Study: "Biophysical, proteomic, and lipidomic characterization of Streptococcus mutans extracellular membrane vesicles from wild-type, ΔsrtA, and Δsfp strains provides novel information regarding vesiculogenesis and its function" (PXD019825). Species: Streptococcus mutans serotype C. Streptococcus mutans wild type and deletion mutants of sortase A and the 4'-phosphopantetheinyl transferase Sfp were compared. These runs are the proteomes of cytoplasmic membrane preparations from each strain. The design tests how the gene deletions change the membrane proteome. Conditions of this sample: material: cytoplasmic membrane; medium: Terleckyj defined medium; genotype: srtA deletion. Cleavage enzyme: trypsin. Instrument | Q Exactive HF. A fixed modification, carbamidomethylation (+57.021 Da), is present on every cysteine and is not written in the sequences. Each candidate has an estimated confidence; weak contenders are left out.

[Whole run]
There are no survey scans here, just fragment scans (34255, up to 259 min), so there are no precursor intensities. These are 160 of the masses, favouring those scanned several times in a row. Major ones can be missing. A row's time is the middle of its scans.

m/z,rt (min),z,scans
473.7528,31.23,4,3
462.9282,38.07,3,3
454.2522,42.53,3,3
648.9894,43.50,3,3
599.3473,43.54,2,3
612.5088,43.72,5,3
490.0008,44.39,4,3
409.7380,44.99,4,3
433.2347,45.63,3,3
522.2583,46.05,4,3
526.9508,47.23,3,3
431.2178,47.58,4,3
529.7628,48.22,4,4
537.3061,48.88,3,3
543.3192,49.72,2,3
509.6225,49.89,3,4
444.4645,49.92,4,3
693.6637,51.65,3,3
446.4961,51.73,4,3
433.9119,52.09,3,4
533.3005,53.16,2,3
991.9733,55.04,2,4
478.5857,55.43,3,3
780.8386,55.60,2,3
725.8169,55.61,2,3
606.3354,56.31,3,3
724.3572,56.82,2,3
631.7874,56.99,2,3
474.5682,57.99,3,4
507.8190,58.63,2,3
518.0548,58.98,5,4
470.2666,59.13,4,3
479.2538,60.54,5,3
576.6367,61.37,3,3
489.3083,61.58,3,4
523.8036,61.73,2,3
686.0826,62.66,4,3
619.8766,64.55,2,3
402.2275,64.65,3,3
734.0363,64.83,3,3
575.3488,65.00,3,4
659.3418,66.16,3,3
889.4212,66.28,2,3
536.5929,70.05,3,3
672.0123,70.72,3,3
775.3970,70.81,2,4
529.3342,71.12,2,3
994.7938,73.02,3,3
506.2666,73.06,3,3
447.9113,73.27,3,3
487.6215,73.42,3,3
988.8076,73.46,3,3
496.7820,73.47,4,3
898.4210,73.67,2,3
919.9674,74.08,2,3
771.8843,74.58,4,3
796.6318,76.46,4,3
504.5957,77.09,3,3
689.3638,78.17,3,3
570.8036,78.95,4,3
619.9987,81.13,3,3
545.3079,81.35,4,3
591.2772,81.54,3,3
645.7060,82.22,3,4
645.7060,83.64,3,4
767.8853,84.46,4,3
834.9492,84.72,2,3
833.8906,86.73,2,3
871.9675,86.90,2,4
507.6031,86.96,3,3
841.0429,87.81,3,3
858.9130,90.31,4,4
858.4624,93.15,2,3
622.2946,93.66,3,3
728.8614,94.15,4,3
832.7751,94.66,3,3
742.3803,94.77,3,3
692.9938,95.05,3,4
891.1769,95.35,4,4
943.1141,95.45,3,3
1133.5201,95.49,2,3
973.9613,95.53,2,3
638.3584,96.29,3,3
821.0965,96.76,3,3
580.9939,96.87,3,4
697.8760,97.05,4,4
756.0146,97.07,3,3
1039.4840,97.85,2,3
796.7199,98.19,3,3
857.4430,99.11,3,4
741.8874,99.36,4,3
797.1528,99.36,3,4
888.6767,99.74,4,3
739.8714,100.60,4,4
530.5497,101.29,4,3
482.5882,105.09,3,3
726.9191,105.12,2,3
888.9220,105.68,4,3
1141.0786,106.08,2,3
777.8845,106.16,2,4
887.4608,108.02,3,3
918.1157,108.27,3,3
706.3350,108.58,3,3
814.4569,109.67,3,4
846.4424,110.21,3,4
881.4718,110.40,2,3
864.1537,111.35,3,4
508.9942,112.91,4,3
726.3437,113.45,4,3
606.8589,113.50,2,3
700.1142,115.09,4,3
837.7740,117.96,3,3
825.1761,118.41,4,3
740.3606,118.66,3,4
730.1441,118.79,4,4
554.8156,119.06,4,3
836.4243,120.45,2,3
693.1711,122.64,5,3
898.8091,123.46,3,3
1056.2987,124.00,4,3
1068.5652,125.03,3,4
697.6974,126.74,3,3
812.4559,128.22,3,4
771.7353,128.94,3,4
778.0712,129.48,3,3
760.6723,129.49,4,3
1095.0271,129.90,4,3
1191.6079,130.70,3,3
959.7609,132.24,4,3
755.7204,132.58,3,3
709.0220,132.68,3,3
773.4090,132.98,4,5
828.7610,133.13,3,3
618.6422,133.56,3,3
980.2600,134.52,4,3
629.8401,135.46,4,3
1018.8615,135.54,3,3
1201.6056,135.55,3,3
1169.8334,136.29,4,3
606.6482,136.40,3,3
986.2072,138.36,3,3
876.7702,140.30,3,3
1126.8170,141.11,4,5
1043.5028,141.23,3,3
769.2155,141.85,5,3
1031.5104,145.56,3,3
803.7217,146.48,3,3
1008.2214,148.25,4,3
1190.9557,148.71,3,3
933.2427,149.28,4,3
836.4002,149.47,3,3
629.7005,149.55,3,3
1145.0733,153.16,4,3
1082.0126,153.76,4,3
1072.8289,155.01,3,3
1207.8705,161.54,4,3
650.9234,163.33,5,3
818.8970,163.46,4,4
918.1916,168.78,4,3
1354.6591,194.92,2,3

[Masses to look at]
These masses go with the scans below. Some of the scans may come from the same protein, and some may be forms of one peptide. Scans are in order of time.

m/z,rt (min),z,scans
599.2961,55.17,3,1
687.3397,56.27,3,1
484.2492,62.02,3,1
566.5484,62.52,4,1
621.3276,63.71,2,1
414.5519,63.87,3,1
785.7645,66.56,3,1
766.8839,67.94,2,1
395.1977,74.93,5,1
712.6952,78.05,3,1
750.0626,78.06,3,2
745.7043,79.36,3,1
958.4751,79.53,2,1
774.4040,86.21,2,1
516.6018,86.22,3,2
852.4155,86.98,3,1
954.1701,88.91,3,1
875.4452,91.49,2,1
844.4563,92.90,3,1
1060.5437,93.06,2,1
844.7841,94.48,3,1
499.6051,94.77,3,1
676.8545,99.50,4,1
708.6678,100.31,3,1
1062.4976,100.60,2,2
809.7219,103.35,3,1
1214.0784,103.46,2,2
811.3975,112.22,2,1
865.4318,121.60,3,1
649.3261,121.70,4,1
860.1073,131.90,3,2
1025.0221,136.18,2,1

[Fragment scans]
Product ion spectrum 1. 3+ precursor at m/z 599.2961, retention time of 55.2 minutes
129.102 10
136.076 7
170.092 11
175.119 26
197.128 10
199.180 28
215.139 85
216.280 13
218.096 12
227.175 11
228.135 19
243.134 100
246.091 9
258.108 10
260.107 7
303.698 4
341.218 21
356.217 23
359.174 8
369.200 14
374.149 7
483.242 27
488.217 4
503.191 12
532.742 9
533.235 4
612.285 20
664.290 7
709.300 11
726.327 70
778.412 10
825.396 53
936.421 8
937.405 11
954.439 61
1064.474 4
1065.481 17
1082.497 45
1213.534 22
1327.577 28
Putative peptide: IELINMQEVNENGHR
Match confidence: 99%
From: YfhO family protein (IGS65_007125, A0AAX1K1T0)
Peak identities: 175.119 -> y1+; 199.180 -> internal LI-CO; 215.139 -> a2+; 218.096 -> internal NM-CO; 227.175 -> internal LI; 228.135 -> internal IN; 243.134 -> b2+; 246.091 -> internal NM; 258.108 -> internal QE; 260.107 -> internal MQ; 341.218 -> internal LIN; 356.217 -> b3+; 359.174 -> internal INM; 369.200 -> y3+; 374.149 -> internal NMQ; 483.242 -> y4+; 488.217 -> internal MQEV; 503.191 -> internal NMQE; 532.742 -> y9-H2O++; 533.235 -> y9-NH3++; 612.285 -> y5+; 664.290 -> y11++; 709.300 -> y6-NH3+; 726.327 -> y6+; 825.396 -> y7+; 936.421 -> y8-H2O+; 937.405 -> y8-NH3+; 954.439 -> y8+; 1082.497 -> y9+; 1213.534 -> y10+; 1327.577 -> y11+

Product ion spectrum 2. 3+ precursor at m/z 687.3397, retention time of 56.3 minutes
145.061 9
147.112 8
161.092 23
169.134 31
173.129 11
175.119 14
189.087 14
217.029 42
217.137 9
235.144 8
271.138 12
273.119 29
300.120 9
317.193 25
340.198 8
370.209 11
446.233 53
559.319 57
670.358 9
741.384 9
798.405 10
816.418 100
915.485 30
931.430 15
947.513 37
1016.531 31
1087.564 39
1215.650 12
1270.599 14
Putative peptide: TSEENHFKATVEQLEAAR
Match confidence: 99%
From: Asparagine--oxo-acid transaminase (aspB, Q8DTM1)
Peak identities: 161.092 -> a2+; 175.119 -> y1+; 189.087 -> b2+; 300.120 -> b3-H2O+; 317.193 -> y3+; 446.233 -> y4+; 559.319 -> y5+; 741.384 -> y13-H2O++; 798.405 -> y7-H2O+; 816.418 -> y7+; 915.485 -> y8+; 1016.531 -> y9+; 1087.564 -> y10+; 1215.650 -> y11+

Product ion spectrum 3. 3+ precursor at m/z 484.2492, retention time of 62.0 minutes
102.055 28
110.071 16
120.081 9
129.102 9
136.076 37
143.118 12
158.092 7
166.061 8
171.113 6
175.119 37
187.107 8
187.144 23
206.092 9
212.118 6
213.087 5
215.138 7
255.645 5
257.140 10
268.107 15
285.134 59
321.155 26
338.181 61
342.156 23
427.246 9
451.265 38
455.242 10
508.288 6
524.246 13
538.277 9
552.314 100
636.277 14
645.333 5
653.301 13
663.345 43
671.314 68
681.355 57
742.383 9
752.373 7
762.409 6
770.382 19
Putative peptide: FHGLTDVETIYR
Match confidence: 99%
From: Lysine--tRNA ligase (lysS, Q8DUW8)
Peak identities: 102.055 -> Imm-E; 110.071 -> Imm-H; 120.081 -> Imm-F; 136.076 -> Imm-Y; 143.118 -> internal GL-CO; 158.092 -> y1-NH3+; 171.113 -> internal GL; 175.119 -> y1+; 187.144 -> internal LT-CO; 215.138 -> internal LT; 257.140 -> a2+; 285.134 -> b2+; 321.155 -> y2-NH3+; 338.181 -> y2+; 342.156 -> b3+; 427.246 -> a4+; 451.265 -> y3+; 455.242 -> b4+; 538.277 -> b5-H2O+; 552.314 -> y4+; 653.301 -> b6-H2O+; 663.345 -> y5-H2O+; 671.314 -> b6+; 681.355 -> y5+; 742.383 -> a7+; 752.373 -> b7-H2O+; 762.409 -> y6-H2O+; 770.382 -> b7+

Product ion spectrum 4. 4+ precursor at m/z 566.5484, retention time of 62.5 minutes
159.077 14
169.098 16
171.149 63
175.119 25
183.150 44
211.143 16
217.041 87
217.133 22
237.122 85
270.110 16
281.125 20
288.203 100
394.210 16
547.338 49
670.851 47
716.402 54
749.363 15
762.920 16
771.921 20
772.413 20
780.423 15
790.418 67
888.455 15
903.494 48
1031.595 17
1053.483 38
Putative peptide: GDGPITYQGTEIKINEPFKR
Match confidence: 90%
From: Lysine--tRNA ligase (lysS, Q8DUW8)
Peak identities: 175.119 -> y1+; 217.133 -> y3-NH3++; 270.110 -> internal DGP; 547.338 -> y4+; 716.402 -> y12++; 771.921 -> y13-NH3++; 772.413 -> y6-H2O+; 780.423 -> y13++; 790.418 -> y6+; 903.494 -> y7+; 1031.595 -> y8+

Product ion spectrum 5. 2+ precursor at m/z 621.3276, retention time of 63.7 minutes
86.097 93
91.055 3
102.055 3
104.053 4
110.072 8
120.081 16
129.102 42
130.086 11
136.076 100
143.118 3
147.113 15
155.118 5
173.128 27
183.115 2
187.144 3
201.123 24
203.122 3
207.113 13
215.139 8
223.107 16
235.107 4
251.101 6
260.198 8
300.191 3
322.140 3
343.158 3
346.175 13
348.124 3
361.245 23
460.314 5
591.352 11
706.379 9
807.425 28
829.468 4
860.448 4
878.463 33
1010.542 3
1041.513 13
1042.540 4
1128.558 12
Putative peptide: LSYATDMVTLK
Match confidence: 99%
From: Asparagine--oxo-acid transaminase (aspB, Q8DTM1)
Peak identities: 86.097 -> Imm-L/I; 104.053 -> Imm-M; 129.102 -> y1-H2O+; 130.086 -> y1-NH3+; 136.076 -> Imm-Y; 147.113 -> y1+; 173.128 -> a2+; 183.115 -> b2-H2O+; 187.144 -> internal TL-CO; 201.123 -> b2+; 207.113 -> internal YA-CO; 215.139 -> internal TL; 223.107 -> internal SY-CO; 235.107 -> internal YA; 251.101 -> internal SY; 260.198 -> y2+; 322.140 -> internal SYA; 346.175 -> b3-H2O+; 348.124 -> internal TDM; 361.245 -> y3+; 460.314 -> y4+; 591.352 -> y5+; 706.379 -> y6+; 807.425 -> y7+; 860.448 -> y8-H2O+; 878.463 -> y8+; 1128.558 -> y10+

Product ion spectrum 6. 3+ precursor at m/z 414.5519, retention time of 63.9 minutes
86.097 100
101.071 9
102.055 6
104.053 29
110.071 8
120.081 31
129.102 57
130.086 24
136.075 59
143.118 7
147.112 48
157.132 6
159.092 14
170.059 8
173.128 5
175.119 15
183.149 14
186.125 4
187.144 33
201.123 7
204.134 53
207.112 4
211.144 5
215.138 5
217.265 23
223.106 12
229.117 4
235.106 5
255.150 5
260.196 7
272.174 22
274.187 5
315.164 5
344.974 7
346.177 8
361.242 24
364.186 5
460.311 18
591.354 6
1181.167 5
Same neutral mass as scan 5, at another charge and at about the same time. Recurring here: that scan's b2+, y1+, y2+, y3+, y4+ and y5+.
Putative peptide: LSYATDMVTLK
Match confidence: 99%
From: Asparagine--oxo-acid transaminase (aspB, Q8DTM1)
Peak identities: 86.097 -> Imm-L/I; 104.053 -> Imm-M; 129.102 -> y1-H2O+; 130.086 -> y1-NH3+; 136.075 -> Imm-Y; 147.112 -> y1+; 173.128 -> a2+; 187.144 -> internal TL-CO; 201.123 -> b2+; 207.112 -> internal YA-CO; 215.138 -> internal TL; 235.106 -> internal YA; 260.196 -> y2+; 346.177 -> b3-H2O+; 361.242 -> y3+; 364.186 -> b3+; 460.311 -> y4+; 591.354 -> y5+

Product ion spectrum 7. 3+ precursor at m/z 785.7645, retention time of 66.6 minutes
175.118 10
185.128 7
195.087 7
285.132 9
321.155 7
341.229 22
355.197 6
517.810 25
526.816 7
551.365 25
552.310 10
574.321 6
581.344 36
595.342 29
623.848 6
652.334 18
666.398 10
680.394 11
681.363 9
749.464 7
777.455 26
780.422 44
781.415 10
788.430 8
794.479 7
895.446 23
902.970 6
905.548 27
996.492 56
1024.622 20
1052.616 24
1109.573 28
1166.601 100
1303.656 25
Against scan 3, the neutral mass is about 904.55 Da heavier. The peaks in common include scan 3's y1+, y4+ and y5+.
Putative peptide: ALRPLPEKFHGLTDVETIYR
Match confidence: 99%
From: Lysine--tRNA ligase (lysS, Q8DUW8)
Peak identities: 175.118 -> y1+; 185.128 -> b2+; 195.087 -> internal HG; 285.132 -> internal FH; 321.155 -> y2-NH3+; 341.229 -> b3+; 355.197 -> internal PEK; 517.810 -> b9-H2O++; 526.816 -> b9++; 551.365 -> b5+; 552.310 -> y4+; 595.342 -> b10++; 623.848 -> b11++; 652.334 -> y11++; 680.394 -> b12++; 681.363 -> y5+; 749.464 -> a7+; 777.455 -> b7+; 780.422 -> y6+; 788.430 -> b14++; 895.446 -> y7+; 902.970 -> y15++; 905.548 -> b8+; 996.492 -> y8+; 1024.622 -> a9+; 1052.616 -> b9+; 1109.573 -> y9+; 1166.601 -> y10+; 1303.656 -> y11+

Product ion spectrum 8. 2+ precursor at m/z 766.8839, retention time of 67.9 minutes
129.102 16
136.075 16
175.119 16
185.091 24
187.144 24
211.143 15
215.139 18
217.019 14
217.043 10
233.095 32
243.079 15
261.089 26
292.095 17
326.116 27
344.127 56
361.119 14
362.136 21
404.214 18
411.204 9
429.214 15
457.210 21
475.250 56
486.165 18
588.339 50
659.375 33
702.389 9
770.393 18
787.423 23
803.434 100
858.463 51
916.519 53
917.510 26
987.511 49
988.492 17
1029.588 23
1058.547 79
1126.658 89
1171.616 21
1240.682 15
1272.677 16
Putative peptide: EMTLAEAQALAQEK
Match confidence: 99%
From: Lysine--tRNA ligase (lysS, Q8DUW8)
Peak identities: 129.102 -> y1-H2O+; 187.144 -> internal TL-CO; 215.139 -> internal TL; 233.095 -> a2+; 243.079 -> b2-H2O+; 261.089 -> b2+; 344.127 -> b3-H2O+; 362.136 -> b3+; 404.214 -> y3+; 457.210 -> b4-H2O+; 475.250 -> y4+; 588.339 -> y5+; 659.375 -> y6+; 770.393 -> y7-NH3+; 787.423 -> y7+; 858.463 -> y8+; 987.511 -> y9+; 1058.547 -> y10+; 1171.616 -> y11+; 1272.677 -> y12+
Likely interfering peptide: SGM(+15.99)NPLITNSLVNR, charge 2, m/z 766.39; its peaks: 175.119 -> y1+; 292.095 -> b3+; 702.389 -> y6+; 803.434 -> y7+; 916.519 -> y8+; 1126.658 -> y10+

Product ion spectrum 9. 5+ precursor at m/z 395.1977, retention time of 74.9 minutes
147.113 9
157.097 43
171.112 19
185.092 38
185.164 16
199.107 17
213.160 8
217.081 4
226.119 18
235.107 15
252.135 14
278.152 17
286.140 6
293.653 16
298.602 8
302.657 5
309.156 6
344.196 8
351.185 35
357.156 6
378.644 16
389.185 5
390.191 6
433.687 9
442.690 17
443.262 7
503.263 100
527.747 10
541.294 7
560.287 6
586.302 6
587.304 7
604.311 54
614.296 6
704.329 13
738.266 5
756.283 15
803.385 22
Putative peptide: unassigned

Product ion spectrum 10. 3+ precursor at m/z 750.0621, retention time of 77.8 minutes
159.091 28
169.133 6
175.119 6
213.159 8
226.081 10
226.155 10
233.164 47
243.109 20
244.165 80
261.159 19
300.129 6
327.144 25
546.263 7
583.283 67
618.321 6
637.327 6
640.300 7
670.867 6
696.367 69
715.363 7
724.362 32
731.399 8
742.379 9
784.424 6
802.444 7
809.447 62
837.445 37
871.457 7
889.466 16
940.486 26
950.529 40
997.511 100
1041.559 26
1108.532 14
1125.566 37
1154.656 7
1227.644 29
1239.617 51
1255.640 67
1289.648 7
Putative peptide: FGINNPVSNQNIILSSMSGKK
Match confidence: 90%
From: YfhO family protein (IGS65_007125, A0AAX1K1T0)
Peak identities: 546.263 -> b5+; 637.327 -> y6+; 724.362 -> y7+; 742.379 -> b7+; 837.445 -> y8+; 950.529 -> y9+
Likely interfering peptide: LFNQGMILGTSYR, charge 2, m/z 750.39; its peaks: 175.119 -> y1+; 261.159 -> b2+; 583.283 -> y5+; 696.367 -> y6+; 809.447 -> y7+; 940.486 -> y8+; 997.511 -> y9+; 1125.566 -> y10+

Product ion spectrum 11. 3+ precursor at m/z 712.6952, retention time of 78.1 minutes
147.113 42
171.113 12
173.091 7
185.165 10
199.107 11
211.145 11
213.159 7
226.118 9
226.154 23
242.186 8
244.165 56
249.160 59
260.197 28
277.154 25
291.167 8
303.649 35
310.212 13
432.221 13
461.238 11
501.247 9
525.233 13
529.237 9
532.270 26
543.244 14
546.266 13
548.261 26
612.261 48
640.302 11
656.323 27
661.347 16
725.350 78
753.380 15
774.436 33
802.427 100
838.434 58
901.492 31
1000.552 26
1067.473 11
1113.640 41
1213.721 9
Compared with scan 10, the neutral mass is about 112.10 Da lighter. Shared peaks include that scan's b5+. Shifted by that mass: that scan's y6+ to 525.233 (y5+ here), y7+ to 612.261 (y6+ here), y8+ to 725.350 (y7+ here), y9+ to 838.434 (y8+ here).
Putative peptide: FGINNPVSNQNIILSSM(+15.99)SGK
Match confidence: 90%
From: YfhO family protein (IGS65_007125, A0AAX1K1T0)
Peak identities: 147.113 -> y1+; 291.167 -> y3+; 432.221 -> b4+; 461.238 -> y5-CH4SO+; 525.233 -> y5+; 529.237 -> b5-NH3+; 546.266 -> b5+; 612.261 -> y6+; 640.302 -> internal PVSNQN; 661.347 -> y7-CH4SO+; 725.350 -> y7+; 774.436 -> y8-CH4SO+; 838.434 -> y8+

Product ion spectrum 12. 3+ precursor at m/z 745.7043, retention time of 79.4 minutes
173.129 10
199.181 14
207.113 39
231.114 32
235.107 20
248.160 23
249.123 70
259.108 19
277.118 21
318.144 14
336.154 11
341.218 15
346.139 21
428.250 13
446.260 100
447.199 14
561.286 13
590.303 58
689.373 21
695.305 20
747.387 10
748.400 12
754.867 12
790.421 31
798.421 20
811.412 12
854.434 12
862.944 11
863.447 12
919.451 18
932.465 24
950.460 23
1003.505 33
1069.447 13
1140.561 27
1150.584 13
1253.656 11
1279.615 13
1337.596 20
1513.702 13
Putative peptide: EFSFETLQLHAGQSVDPTTK
Match confidence: 99%
From: O-acetylhomoserine sulfhydrylase (cysD, Q8DTY7)
Peak identities: 207.113 -> internal FS-CO; 235.107 -> internal FS; 248.160 -> y2+; 249.123 -> a2+; 259.108 -> b2-H2O+; 277.118 -> b2+; 336.154 -> a3+; 346.139 -> b3-H2O+; 428.250 -> y4-H2O+; 446.260 -> y4+; 561.286 -> y5+; 747.387 -> y7+; 798.421 -> y15++; 854.434 -> y16-NH3++; 862.944 -> y16++; 863.447 -> y16++ iso1; 932.465 -> y9+; 1003.505 -> y10+; 1140.561 -> y11+; 1253.656 -> y12+

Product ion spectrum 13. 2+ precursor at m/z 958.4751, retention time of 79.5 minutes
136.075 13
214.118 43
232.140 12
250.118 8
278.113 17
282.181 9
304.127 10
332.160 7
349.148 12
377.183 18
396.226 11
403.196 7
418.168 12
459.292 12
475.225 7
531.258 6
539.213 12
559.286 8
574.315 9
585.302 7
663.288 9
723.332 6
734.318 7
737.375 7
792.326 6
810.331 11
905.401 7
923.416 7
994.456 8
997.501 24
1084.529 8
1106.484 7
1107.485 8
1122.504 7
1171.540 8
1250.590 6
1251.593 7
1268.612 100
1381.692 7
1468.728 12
Putative peptide: VNYASLPSSPYYDLAQK
Match confidence: 99%
From: O-acetylhomoserine sulfhydrylase (cysD, Q8DTY7)
Peak identities: 136.075 -> Imm-Y; 214.118 -> b2+; 250.118 -> internal NY-CO; 278.113 -> internal NY; 349.148 -> internal NYA; 377.183 -> b3+; 459.292 -> y4+; 539.213 -> internal PYYD; 574.315 -> y5+; 723.332 -> internal PYYDLA; 737.375 -> y6+; 997.501 -> y8+; 1084.529 -> y9+; 1171.540 -> y10+; 1250.590 -> y11-H2O+; 1251.593 -> y11-NH3+; 1268.612 -> y11+; 1381.692 -> y12+; 1468.728 -> y13+

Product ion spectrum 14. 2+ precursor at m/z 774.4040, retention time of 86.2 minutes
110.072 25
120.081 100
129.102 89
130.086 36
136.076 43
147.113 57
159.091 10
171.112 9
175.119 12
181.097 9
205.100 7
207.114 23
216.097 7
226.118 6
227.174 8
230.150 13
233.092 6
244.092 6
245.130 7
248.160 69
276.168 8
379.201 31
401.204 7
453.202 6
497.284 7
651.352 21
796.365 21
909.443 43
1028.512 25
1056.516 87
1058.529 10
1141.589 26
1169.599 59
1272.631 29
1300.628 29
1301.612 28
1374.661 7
Putative peptide: FTDRFELFIMTK
Match confidence: 90%
From: Lysine--tRNA ligase (lysS, Q8DUW8)
Peak identities: 120.081 -> Imm-F; 129.102 -> y1-H2O+; 130.086 -> y1-NH3+; 147.113 -> y1+; 230.150 -> y2-H2O+; 245.130 -> internal IM; 248.160 -> y2+; 379.201 -> y3+; 796.365 -> b6+; 909.443 -> b7+; 1028.512 -> a8+; 1056.516 -> b8+; 1169.599 -> b9+; 1300.628 -> b10+

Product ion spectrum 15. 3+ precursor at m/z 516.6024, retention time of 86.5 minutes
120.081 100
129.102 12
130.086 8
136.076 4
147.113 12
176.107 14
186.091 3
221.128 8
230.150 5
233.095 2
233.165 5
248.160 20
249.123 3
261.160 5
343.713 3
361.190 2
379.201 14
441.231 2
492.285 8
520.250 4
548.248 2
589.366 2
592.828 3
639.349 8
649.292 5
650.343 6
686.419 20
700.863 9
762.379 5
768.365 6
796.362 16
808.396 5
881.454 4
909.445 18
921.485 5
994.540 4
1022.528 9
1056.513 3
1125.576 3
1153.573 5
The same neutral mass as scan 14, at another charge and at about the same time. Shared peaks include scan 14's b6+, b7+, b8+, y1+, y2+ and y3+.
Putative peptide: FTDRFELFIMTK
Match confidence: 99%
From: Lysine--tRNA ligase (lysS, Q8DUW8)
Peak identities: 120.081 -> Imm-F; 129.102 -> y1-H2O+; 130.086 -> y1-NH3+; 147.113 -> y1+; 221.128 -> a2+; 230.150 -> y2-H2O+; 233.095 -> internal MT; 233.165 -> internal LF-CO; 248.160 -> y2+; 249.123 -> b2+; 261.160 -> internal LF; 361.190 -> y3-H2O+; 379.201 -> y3+; 492.285 -> y4+; 520.250 -> b4+; 548.248 -> internal DRFE; 592.828 -> y9++; 639.349 -> y5+; 650.343 -> y10++; 700.863 -> y11++; 768.365 -> a6+; 796.362 -> b6+; 881.454 -> a7+; 909.445 -> b7+; 1056.513 -> b8+

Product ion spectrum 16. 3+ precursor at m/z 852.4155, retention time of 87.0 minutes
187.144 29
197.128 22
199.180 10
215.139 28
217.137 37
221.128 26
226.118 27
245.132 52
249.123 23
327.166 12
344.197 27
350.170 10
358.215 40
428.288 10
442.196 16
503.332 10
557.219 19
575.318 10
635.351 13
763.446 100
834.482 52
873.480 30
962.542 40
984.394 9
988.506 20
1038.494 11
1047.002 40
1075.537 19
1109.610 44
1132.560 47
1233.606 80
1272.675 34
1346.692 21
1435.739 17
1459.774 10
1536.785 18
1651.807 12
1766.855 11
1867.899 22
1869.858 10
Putative peptide: ITFTPQTDDTYYFQAPYSLRK
Match confidence: 90%
From: YfhO family protein (IGS65_007125, A0AAX1K1T0)
Peak identities: 187.144 -> a2+; 197.128 -> b2-H2O+; 215.139 -> b2+; 221.128 -> internal TF-CO; 226.118 -> internal PQ; 249.123 -> internal TF; 327.166 -> internal TPQ; 344.197 -> b3-H2O+; 350.170 -> internal TFT; 442.196 -> internal PQTD; 503.332 -> y4+; 557.219 -> internal PQTDD; 763.446 -> y6+; 834.482 -> y7+; 962.542 -> y8+; 1038.494 -> y17-NH3++; 1047.002 -> y17++; 1109.610 -> y9+; 1272.675 -> y10+; 1435.739 -> y11+; 1536.785 -> y12+; 1651.807 -> y13+; 1867.899 -> y15+

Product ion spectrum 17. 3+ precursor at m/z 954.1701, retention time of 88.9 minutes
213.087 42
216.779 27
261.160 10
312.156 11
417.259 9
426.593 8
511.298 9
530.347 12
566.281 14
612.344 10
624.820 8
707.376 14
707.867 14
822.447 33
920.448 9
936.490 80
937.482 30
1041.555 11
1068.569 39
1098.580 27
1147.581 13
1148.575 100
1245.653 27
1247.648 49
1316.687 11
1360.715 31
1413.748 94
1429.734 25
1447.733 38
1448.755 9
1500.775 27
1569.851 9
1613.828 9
Putative peptide: RFIIYENPDVLSPAFGTNTLTHNIK
Match confidence: 99%
From: YfhO family protein (IGS65_007125, A0AAX1K1T0)
Peak identities: 213.087 -> internal PD; 261.160 -> internal FI; 312.156 -> internal PDV; 417.259 -> b3+; 511.298 -> y4+; 530.347 -> b4+; 566.281 -> b9-NH3++; 612.344 -> y5+; 707.376 -> y13++; 822.447 -> b6+; 936.490 -> b7+; 1041.555 -> y9+; 1098.580 -> y10+; 1148.575 -> b9+; 1245.653 -> y11+; 1247.648 -> b10+; 1316.687 -> y12+; 1360.715 -> b11+; 1413.748 -> y13+; 1429.734 -> b12-H2O+; 1447.733 -> b12+; 1500.775 -> y14+

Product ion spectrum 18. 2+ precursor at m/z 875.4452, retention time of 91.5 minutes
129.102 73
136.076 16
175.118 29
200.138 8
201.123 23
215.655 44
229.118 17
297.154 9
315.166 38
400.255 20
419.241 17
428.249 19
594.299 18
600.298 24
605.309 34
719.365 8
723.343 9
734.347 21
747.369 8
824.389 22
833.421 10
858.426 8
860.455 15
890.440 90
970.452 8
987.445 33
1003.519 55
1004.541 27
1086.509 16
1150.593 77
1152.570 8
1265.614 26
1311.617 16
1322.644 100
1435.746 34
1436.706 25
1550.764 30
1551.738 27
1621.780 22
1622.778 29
Putative peptide: KADIGDFLGVEGEIMR
Match confidence: 99%
From: Lysine--tRNA ligase (lysS, Q8DUW8)
Peak identities: 175.118 -> y1+; 200.138 -> b2+; 201.123 -> internal DI-CO; 229.118 -> internal DI; 297.154 -> b3-H2O+; 315.166 -> b3+; 400.255 -> a4+; 419.241 -> y3+; 428.249 -> b4+; 600.298 -> b6+; 605.309 -> y5+; 734.347 -> y6+; 747.369 -> b7+; 833.421 -> y7+; 860.455 -> b8+; 890.440 -> y8+; 1003.519 -> y9+; 1150.593 -> y10+; 1265.614 -> y11+; 1322.644 -> y12+; 1435.746 -> y13+; 1550.764 -> y14+; 1621.780 -> y15+; 1622.778 -> y15+ iso1

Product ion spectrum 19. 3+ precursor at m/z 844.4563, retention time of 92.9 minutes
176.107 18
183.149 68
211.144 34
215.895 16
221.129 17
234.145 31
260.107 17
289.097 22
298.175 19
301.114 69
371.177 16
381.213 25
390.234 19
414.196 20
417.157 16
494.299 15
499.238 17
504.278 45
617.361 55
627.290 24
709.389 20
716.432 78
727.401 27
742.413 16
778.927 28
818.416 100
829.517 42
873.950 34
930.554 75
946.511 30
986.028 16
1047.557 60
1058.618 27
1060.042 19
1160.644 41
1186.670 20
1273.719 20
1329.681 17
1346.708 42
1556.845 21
Putative peptide: FTPISTISQPICQQTIVINGVSK
Match confidence: 99%
From: Asparagine--oxo-acid transaminase (aspB, Q8DTM1)
Peak identities: 183.149 -> internal PI-CO; 211.144 -> internal PI; 221.129 -> a2+; 234.145 -> y2+; 289.097 -> internal CQ; 298.175 -> internal PIS; 371.177 -> internal PIC; 390.234 -> y4+; 417.157 -> internal CQQ; 504.278 -> y5+; 617.361 -> y6+; 627.290 -> internal PICQQ; 716.432 -> y7+; 742.413 -> b7-H2O+; 778.927 -> y14++; 829.517 -> y8+; 930.554 -> y9+; 1058.618 -> y10+; 1186.670 -> y11+; 1329.681 -> y12-NH3+; 1346.708 -> y12+; 1556.845 -> y14+
Likely interfering peptide: DGQIMQIGTGEEILTKPANDFVR, charge 3, m/z 844.76; its peaks: 301.114 -> b3+; 414.196 -> b4+; 818.416 -> y7+; 946.511 -> y8+; 1047.557 -> y9+; 1160.644 -> y10+; 1273.719 -> y11+

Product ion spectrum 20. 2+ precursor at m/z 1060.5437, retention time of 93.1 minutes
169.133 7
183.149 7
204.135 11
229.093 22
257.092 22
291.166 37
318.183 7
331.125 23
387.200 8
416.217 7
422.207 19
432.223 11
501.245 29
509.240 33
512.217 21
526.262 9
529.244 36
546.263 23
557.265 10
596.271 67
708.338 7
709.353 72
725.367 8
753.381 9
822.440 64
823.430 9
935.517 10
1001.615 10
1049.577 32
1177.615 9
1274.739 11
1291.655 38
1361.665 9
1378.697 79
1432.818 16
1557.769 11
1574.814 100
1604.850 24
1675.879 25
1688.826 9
Relative to scan 11, this peptide measures about 15.99 Da lighter. The peaks in common include scan 11's b4+, b5+ and y3+. Moved by the same mass: that scan's y5+ to 509.240, y6+ to 596.271, y7+ to 709.353, y8+ to 822.440.
Putative peptide: FGINNPVSNQNIILSSMSGK
Match confidence: 99%
From: YfhO family protein (IGS65_007125, A0AAX1K1T0)
Peak identities: 204.135 -> y2+; 229.093 -> internal NN; 291.166 -> y3+; 318.183 -> b3+; 422.207 -> y4+; 432.223 -> b4+; 509.240 -> y5+; 526.262 -> internal PVSNQ; 529.244 -> b5-NH3+; 546.263 -> b5+; 596.271 -> y6+; 709.353 -> y7+; 725.367 -> b7-NH3+; 822.440 -> y8+; 935.517 -> y9+; 1049.577 -> y10+; 1177.615 -> y11+; 1291.655 -> y12+; 1361.665 -> y13-NH3+; 1378.697 -> y13+; 1557.769 -> y15-NH3+; 1574.814 -> y15+

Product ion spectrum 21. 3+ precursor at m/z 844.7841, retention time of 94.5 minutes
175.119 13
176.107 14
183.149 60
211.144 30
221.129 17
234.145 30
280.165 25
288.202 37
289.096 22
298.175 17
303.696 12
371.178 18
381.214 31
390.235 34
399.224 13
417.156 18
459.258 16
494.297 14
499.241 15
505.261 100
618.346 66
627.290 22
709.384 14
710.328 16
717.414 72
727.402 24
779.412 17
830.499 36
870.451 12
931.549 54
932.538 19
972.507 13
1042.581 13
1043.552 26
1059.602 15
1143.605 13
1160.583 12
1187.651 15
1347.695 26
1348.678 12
Against scan 19, the neutral mass is about 0.98 Da heavier. The peaks in common include that scan's y2+ and y4+. Shifted by that mass: scan 19's y5+ to 505.261, y6+ to 618.346, y7+ to 717.414, y8+ to 830.499, y9+ to 931.549.
Putative peptide: FTPISTISQPICQQTIVIN(+0.98)GVSK
Match confidence: 99%
From: Asparagine--oxo-acid transaminase (aspB, Q8DTM1)
Peak identities: 183.149 -> internal PI-CO; 211.144 -> internal PI; 221.129 -> a2+; 234.145 -> y2+; 280.165 -> internal PIS-H2O; 289.096 -> internal CQ; 298.175 -> internal PIS; 371.178 -> internal PIC; 390.235 -> y4+; 399.224 -> internal TPIS; 417.156 -> internal CQQ; 459.258 -> b4+; 505.261 -> y5+; 618.346 -> y6+; 627.290 -> internal PICQQ; 717.414 -> y7+; 779.412 -> y14++; 830.499 -> y8+; 931.549 -> y9+; 1042.581 -> y10-NH3+; 1059.602 -> y10+; 1187.651 -> y11+; 1347.695 -> y12+

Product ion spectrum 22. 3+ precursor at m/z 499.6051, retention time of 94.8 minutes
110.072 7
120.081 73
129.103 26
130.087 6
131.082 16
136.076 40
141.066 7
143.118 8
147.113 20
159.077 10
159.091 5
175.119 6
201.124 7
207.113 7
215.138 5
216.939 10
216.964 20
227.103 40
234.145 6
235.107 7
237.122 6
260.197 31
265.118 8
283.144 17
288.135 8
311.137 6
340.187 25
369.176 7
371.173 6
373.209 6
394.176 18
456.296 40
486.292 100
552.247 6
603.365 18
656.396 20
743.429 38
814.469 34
Putative peptide: ASFYTIASGLPELK
Match confidence: 99%
From: Asparagine--oxo-acid transaminase (aspB, Q8DTM1)
Peak identities: 120.081 -> Imm-F; 129.103 -> y1-H2O+; 130.087 -> y1-NH3+; 131.082 -> a2+; 136.076 -> Imm-Y; 141.066 -> b2-H2O+; 147.113 -> y1+; 159.077 -> b2+; 207.113 -> internal SF-CO; 215.138 -> internal TI; 227.103 -> internal PE; 235.107 -> internal SF; 237.122 -> internal YT-CO; 260.197 -> y2+; 265.118 -> internal YT; 283.144 -> internal FY-CO; 288.135 -> b3-H2O+; 311.137 -> internal FY; 340.187 -> internal LPE; 373.209 -> internal TIAS; 486.292 -> y4+; 552.247 -> b5-H2O+; 656.396 -> y6+; 743.429 -> y7+; 814.469 -> y8+

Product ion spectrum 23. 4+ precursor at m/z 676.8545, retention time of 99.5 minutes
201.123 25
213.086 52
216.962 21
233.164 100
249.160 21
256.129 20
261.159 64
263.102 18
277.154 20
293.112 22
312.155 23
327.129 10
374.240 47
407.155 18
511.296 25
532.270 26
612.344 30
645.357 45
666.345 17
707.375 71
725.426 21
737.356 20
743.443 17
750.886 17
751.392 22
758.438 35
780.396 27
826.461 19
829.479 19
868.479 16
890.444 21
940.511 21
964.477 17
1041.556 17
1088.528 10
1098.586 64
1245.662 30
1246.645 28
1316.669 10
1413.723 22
Compared with scan 17, this peptide measures about 156.10 Da lighter. Recurring here: that scan's y4+, y5+, y9+, y10+, y11+, y12+, y13+ and y13++. Shifted by that mass: that scan's b3+ to 261.159 (b2+ here), b4+ to 374.240 (b3+ here), b6+ to 666.345 (b5+ here), b7+ to 780.396 (b6+ here).
Putative peptide: FIIYENPDVLSPAFGTNTLTHNIK
Match confidence: 99%
From: YfhO family protein (IGS65_007125, A0AAX1K1T0)
Peak identities: 201.123 -> internal LS; 213.086 -> internal PD; 233.164 -> a2+; 249.160 -> internal IY-CO; 256.129 -> internal SPA; 261.159 -> b2+; 277.154 -> internal IY; 293.112 -> internal YE; 312.155 -> internal PDV; 327.129 -> internal NPD; 374.240 -> b3+; 407.155 -> internal YEN; 511.296 -> y4+; 612.344 -> y5+; 666.345 -> b5+; 707.375 -> y13++; 725.426 -> y6+; 750.886 -> y14++; 751.392 -> y14++ iso1; 780.396 -> b6+; 826.461 -> y7+; 940.511 -> y8+; 1041.556 -> y9+; 1098.586 -> y10+; 1245.662 -> y11+; 1316.669 -> y12+; 1413.723 -> y13+

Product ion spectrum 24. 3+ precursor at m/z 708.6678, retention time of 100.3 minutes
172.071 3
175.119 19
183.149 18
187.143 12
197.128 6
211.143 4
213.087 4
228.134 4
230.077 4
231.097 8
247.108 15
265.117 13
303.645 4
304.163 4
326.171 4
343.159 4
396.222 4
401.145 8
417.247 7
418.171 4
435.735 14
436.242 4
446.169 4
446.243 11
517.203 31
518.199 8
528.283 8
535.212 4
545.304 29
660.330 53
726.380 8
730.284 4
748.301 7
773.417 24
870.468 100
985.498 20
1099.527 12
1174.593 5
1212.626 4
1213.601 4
Putative peptide: EYGNAFTELNDPIDQLER
Match confidence: 99%
From: Lysine--tRNA ligase (lysS, Q8DUW8)
Peak identities: 172.071 -> internal GN; 175.119 -> y1+; 183.149 -> internal PI-CO; 211.143 -> internal PI; 213.087 -> internal DP; 228.134 -> internal LN; 230.077 -> internal ND; 231.097 -> internal TE; 265.117 -> a2+; 304.163 -> y2+; 326.171 -> internal DPI; 343.159 -> internal LND; 417.247 -> y3+; 435.735 -> y7++; 446.169 -> b4-H2O+; 517.203 -> b5-H2O+; 528.283 -> y4-NH3+; 535.212 -> b5+; 545.304 -> y4+; 660.330 -> y5+; 773.417 -> y6+; 870.468 -> y7+; 985.498 -> y8+; 1099.527 -> y9+; 1212.626 -> y10+

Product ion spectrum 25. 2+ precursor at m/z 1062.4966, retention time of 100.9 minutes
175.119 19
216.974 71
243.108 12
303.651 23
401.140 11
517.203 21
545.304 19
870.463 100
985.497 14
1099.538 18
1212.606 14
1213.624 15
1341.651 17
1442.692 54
Same neutral mass as scan 24, in a different charge state. Recurring here: scan 24's y1+, y4+, y7+, y8+, y9+ and y10+.
Putative peptide: EYGNAFTELNDPIDQLER
Match confidence: 90%
From: Lysine--tRNA ligase (lysS, Q8DUW8)
Peak identities: 175.119 -> y1+; 243.108 -> internal GNA; 517.203 -> b5-H2O+; 545.304 -> y4+; 870.463 -> y7+; 985.497 -> y8+; 1099.538 -> y9+; 1212.606 -> y10+; 1341.651 -> y11+; 1442.692 -> y12+

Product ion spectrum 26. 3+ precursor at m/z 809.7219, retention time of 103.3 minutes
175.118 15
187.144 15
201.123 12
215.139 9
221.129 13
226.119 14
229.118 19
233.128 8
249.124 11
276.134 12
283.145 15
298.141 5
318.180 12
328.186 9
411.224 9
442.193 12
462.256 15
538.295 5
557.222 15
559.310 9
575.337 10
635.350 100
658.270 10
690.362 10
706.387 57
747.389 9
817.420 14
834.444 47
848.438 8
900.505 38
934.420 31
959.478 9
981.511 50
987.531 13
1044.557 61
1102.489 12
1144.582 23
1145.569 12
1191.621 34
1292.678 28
Compared with scan 16, the neutral mass is about 128.08 Da lighter. Shared peaks include scan 16's b2+. Shifted by that mass: scan 16's y6+ to 635.350 (y5+ here), y7+ to 706.387 (y6+ here), y8+ to 834.444 (y7+ here), y9+ to 981.511 (y8+ here), y10+ to 1144.582 (y9+ here).
Putative peptide: ITFTPQTDDTYYFQAPYSLR
Match confidence: 90%
From: YfhO family protein (IGS65_007125, A0AAX1K1T0)
Peak identities: 175.118 -> y1+; 187.144 -> a2+; 201.123 -> internal SL; 215.139 -> b2+; 221.129 -> internal TF-CO; 226.119 -> internal PQ; 249.124 -> internal TF; 276.134 -> internal FQ; 318.180 -> y5++; 442.193 -> internal PQTD; 538.295 -> y4+; 557.222 -> internal PQTDD; 635.350 -> y5+; 658.270 -> internal PQTDDT; 706.387 -> y6+; 817.420 -> y7-NH3+; 834.444 -> y7+; 934.420 -> y15++; 981.511 -> y8+; 1102.489 -> b10-H2O+; 1144.582 -> y9+

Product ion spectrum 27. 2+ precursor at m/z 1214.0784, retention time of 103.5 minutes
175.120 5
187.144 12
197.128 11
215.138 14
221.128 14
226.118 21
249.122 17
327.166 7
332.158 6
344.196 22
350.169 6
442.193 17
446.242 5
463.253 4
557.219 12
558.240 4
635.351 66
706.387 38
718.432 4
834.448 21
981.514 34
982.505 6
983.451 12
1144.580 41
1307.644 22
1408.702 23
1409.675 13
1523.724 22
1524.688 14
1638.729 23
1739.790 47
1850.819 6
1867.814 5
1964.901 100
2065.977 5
Same neutral mass as scan 26, at another charge and at about the same time. The peaks in common include scan 26's b2+, y1+, y5+, y6+, y7+, y8+ and y9+.
Putative peptide: ITFTPQTDDTYYFQAPYSLR
Match confidence: 99%
From: YfhO family protein (IGS65_007125, A0AAX1K1T0)
Peak identities: 175.120 -> y1+; 187.144 -> a2+; 197.128 -> b2-H2O+; 215.138 -> b2+; 221.128 -> internal TF-CO; 226.118 -> internal PQ; 249.122 -> internal TF; 327.166 -> internal TPQ; 332.158 -> internal APY; 344.196 -> b3-H2O+; 350.169 -> internal TFT; 442.193 -> internal PQTD; 463.253 -> b4+; 557.219 -> internal PQTDD; 635.351 -> y5+; 706.387 -> y6+; 834.448 -> y7+; 981.514 -> y8+; 1144.580 -> y9+; 1307.644 -> y10+; 1408.702 -> y11+; 1523.724 -> y12+; 1638.729 -> y13+; 1739.790 -> y14+; 1850.819 -> y15-NH3+; 1964.901 -> y16+; 2065.977 -> y17+

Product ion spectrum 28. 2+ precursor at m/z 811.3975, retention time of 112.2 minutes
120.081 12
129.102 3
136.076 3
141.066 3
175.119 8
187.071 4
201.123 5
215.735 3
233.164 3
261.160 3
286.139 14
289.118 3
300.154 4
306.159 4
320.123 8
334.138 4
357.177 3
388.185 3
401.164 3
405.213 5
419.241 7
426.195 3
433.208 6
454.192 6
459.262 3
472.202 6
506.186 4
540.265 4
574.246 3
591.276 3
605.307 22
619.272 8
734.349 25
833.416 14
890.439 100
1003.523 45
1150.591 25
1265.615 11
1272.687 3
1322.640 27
Against scan 18, the neutral mass is about 128.10 Da lighter. Recurring here: scan 18's y5+, y6+, y7+, y8+, y9+, y10+, y11+ and y12+. Shifted by that mass: scan 18's b3+ to 187.071 (b2+ here), b4+ to 300.154 (b3+ here), b6+ to 472.202 (b5+ here), b7+ to 619.272 (b6+ here).
Putative peptide: ADIGDFLGVEGEIMR
Match confidence: 99%
From: Lysine--tRNA ligase (lysS, Q8DUW8)
Peak identities: 120.081 -> Imm-F; 175.119 -> y1+; 187.071 -> b2+; 233.164 -> internal FL-CO; 261.160 -> internal FL; 286.139 -> internal DIG; 300.154 -> b3+; 306.159 -> y2+; 320.123 -> internal GDF; 357.177 -> b4+; 401.164 -> internal DIGD; 419.241 -> y3+; 433.208 -> internal IGDF; 454.192 -> b5-H2O+; 472.202 -> b5+; 591.276 -> a6+; 605.307 -> y5+; 619.272 -> b6+; 734.349 -> y6+; 833.416 -> y7+; 890.439 -> y8+; 1003.523 -> y9+; 1150.591 -> y10+; 1265.615 -> y11+; 1322.640 -> y12+

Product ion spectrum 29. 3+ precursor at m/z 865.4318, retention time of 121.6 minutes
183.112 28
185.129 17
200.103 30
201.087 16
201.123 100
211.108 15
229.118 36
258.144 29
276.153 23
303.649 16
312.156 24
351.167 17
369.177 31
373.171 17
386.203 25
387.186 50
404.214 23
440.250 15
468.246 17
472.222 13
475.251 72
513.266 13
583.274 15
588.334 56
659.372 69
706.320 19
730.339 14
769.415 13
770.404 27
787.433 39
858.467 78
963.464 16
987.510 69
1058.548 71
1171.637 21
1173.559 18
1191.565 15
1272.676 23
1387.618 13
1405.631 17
Compared with scan 8, this peptide measures about 1061.52 Da heavier. The peaks in common include scan 8's y5+, y6+, y7+, y8+, y9+, y10+, y11+ and y12+.
Putative peptide: EVTGVDFWKEMTLAEAQALAQEK
Match confidence: 99%
From: Lysine--tRNA ligase (lysS, Q8DUW8)
Peak identities: 185.129 -> internal LA; 200.103 -> internal AQ; 201.087 -> internal AE; 201.123 -> a2+; 211.108 -> b2-H2O+; 229.118 -> b2+; 258.144 -> y2-H2O+; 276.153 -> y2+; 312.156 -> b3-H2O+; 369.177 -> b4-H2O+; 373.171 -> internal TGVD; 386.203 -> y3-H2O+; 387.186 -> b4+; 404.214 -> y3+; 468.246 -> b5-H2O+; 475.251 -> y4+; 583.274 -> b6-H2O+; 588.334 -> y5+; 659.372 -> y6+; 730.339 -> b7-H2O+; 769.415 -> y7-H2O+; 770.404 -> y7-NH3+; 787.433 -> y7+; 858.467 -> y8+; 987.510 -> y9+; 1058.548 -> y10+; 1171.637 -> y11+; 1173.559 -> b10-H2O+; 1191.565 -> b10+; 1272.676 -> y12+

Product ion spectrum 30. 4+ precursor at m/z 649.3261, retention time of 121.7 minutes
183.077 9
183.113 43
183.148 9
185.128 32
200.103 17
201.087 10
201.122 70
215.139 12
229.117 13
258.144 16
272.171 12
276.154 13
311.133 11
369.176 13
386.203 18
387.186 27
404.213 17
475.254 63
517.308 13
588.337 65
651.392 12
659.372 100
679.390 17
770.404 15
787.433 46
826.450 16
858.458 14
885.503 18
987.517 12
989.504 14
The same neutral mass as scan 29, at another charge and at about the same time. Recurring here: that scan's y2+, y3+, y4+, y5+, y6+, y7+, y8+ and y9+.
Putative peptide: EVTGVDFWKEMTLAEAQALAQEK
Match confidence: 90%
From: Lysine--tRNA ligase (lysS, Q8DUW8)
Peak identities: 183.077 -> internal AE-H2O; 185.128 -> internal LA; 200.103 -> internal AQ; 201.087 -> internal AE; 201.122 -> a2+; 215.139 -> internal TL; 229.117 -> b2+; 258.144 -> y2-H2O+; 276.154 -> y2+; 369.176 -> b4-H2O+; 386.203 -> y3-H2O+; 387.186 -> b4+; 404.213 -> y3+; 475.254 -> y4+; 588.337 -> y5+; 659.372 -> y6+; 770.404 -> y7-NH3+; 787.433 -> y7+; 858.458 -> y8+; 987.517 -> y9+

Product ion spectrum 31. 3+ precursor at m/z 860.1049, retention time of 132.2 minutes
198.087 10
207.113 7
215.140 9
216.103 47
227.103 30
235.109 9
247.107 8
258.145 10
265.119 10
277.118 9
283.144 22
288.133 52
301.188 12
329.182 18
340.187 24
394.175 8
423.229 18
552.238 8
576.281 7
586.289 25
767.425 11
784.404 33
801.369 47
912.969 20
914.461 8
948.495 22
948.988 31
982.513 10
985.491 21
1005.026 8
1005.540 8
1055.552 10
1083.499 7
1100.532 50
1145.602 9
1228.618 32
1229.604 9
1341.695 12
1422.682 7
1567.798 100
Relative to scan 22, this peptide measures about 1081.50 Da heavier. Shifted by that mass: that scan's y1+ to 1228.618 (y10+ here), y2+ to 1341.695 (y11+ here), y4+ to 1567.798 (y13+ here).
Putative peptide: ASFYTIASGLPELKDAISQYFEK
Match confidence: 99%
From: Asparagine--oxo-acid transaminase (aspB, Q8DTM1)
Peak identities: 207.113 -> internal SF-CO; 215.140 -> internal TI; 227.103 -> internal PE; 235.109 -> internal SF; 247.107 -> internal YT-H2O; 258.145 -> y2-H2O+; 265.119 -> internal YT; 277.118 -> internal FE; 288.133 -> b3-H2O+; 329.182 -> internal ISQ; 340.187 -> internal LPE; 423.229 -> y3+; 552.238 -> b5-H2O+; 586.289 -> y4+; 784.404 -> y13++; 801.369 -> y6+; 912.969 -> y16++; 914.461 -> y7+; 948.495 -> y17++; 985.491 -> y8+; 1005.026 -> y18++; 1055.552 -> y19++; 1083.499 -> y9-NH3+; 1100.532 -> y9+; 1228.618 -> y10+; 1341.695 -> y11+; 1567.798 -> y13+

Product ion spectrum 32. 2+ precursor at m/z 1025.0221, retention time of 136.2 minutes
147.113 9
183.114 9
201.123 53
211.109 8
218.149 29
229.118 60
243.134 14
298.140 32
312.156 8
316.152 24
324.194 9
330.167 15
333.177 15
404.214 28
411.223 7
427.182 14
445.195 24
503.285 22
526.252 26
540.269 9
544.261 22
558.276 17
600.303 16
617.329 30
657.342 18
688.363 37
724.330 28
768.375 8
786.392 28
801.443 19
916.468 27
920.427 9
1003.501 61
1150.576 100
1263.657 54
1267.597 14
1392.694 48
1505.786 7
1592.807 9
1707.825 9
Putative peptide: EVIDSLEIFSDLANVADAK
Match confidence: 99%
From: O-acetylhomoserine sulfhydrylase (cysD, Q8DTY7)
Peak identities: 147.113 -> y1+; 201.123 -> a2+; 211.109 -> b2-H2O+; 218.149 -> y2+; 229.118 -> b2+; 243.134 -> internal LE; 312.156 -> internal SLE-H2O; 316.152 -> y3-NH3+; 324.194 -> b3-H2O+; 330.167 -> internal SLE; 333.177 -> y3+; 404.214 -> y4+; 445.195 -> internal DSLE; 503.285 -> y5+; 526.252 -> b5-H2O+; 544.261 -> b5+; 600.303 -> y6-NH3+; 617.329 -> y6+; 657.342 -> b6+; 688.363 -> y7+; 768.375 -> b7-H2O+; 786.392 -> b7+; 801.443 -> y8+; 916.468 -> y9+; 1003.501 -> y10+; 1150.576 -> y11+; 1263.657 -> y12+; 1392.694 -> y13+; 1505.786 -> y14+; 1592.807 -> y15+; 1707.825 -> y16+

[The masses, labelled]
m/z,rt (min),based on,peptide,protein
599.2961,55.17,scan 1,IELINMQEVNENGHR,YfhO family protein (A0AAX1K1T0)
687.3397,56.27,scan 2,TSEENHFKATVEQLEAAR,aspB
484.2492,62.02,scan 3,FHGLTDVETIYR,lysS
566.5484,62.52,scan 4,GDGPITYQGTEIKINEPFKR,lysS
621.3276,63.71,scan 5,LSYATDMVTLK,aspB
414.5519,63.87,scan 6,LSYATDMVTLK,aspB
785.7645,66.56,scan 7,ALRPLPEKFHGLTDVETIYR,lysS
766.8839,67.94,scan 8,EMTLAEAQALAQEK,lysS
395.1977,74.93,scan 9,unlabelled,-
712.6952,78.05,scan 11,FGINNPVSNQNIILSSM(+15.99)SGK,YfhO family protein (A0AAX1K1T0)
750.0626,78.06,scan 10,FGINNPVSNQNIILSSMSGKK,YfhO family protein (A0AAX1K1T0)
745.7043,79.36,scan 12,EFSFETLQLHAGQSVDPTTK,cysD
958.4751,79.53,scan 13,VNYASLPSSPYYDLAQK,cysD
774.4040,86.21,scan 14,FTDRFELFIMTK,lysS
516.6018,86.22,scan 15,FTDRFELFIMTK,lysS
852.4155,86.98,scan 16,ITFTPQTDDTYYFQAPYSLRK,YfhO family protein (A0AAX1K1T0)
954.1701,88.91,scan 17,RFIIYENPDVLSPAFGTNTLTHNIK,YfhO family protein (A0AAX1K1T0)
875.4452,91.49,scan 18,KADIGDFLGVEGEIMR,lysS
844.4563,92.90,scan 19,FTPISTISQPICQQTIVINGVSK,aspB
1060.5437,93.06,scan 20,FGINNPVSNQNIILSSMSGK,YfhO family protein (A0AAX1K1T0)
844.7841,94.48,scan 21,FTPISTISQPICQQTIVIN(+0.98)GVSK,aspB
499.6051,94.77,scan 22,ASFYTIASGLPELK,aspB
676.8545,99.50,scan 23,FIIYENPDVLSPAFGTNTLTHNIK,YfhO family protein (A0AAX1K1T0)
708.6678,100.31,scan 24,EYGNAFTELNDPIDQLER,lysS
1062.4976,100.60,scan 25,EYGNAFTELNDPIDQLER,lysS
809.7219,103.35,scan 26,ITFTPQTDDTYYFQAPYSLR,YfhO family protein (A0AAX1K1T0)
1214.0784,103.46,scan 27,ITFTPQTDDTYYFQAPYSLR,YfhO family protein (A0AAX1K1T0)
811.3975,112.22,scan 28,ADIGDFLGVEGEIMR,lysS
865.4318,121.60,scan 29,EVTGVDFWKEMTLAEAQALAQEK,lysS
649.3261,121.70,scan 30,EVTGVDFWKEMTLAEAQALAQEK,lysS
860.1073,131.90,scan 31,ASFYTIASGLPELKDAISQYFEK,aspB
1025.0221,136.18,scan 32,EVIDSLEIFSDLANVADAK,cysD

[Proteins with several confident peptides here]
- Scans 1, 10, 11, 16, 17, 20, 23, 26 and 27: 7 peptides of YfhO family protein (IGS65_007125, A0AAX1K1T0). These scans cover residues 689-734, 746-760 and 775-795 of its 974 residues.
- Scans 2, 5, 6, 19, 21, 22 and 31: 5 peptides of Asparagine--oxo-acid transaminase (aspB, Q8DTM1). These scans cover residues 62-84, 145-162, 217-239 and 371-381 of its 393 residues.
- Scans 3, 4, 7, 8, 14, 15, 18, 24, 25, 28, 29 and 30: 9 peptides of Lysine--tRNA ligase (lysS, Q8DUW8). These scans cover residues 109-124, 143-162, 301-320, 329-351 and 404-433 of its 496 residues.
- Scans 12, 13 and 32: 3 peptides of O-acetylhomoserine sulfhydrylase (cysD, Q8DTY7). These scans cover residues 15-34, 328-344 and 367-385 of its 437 residues.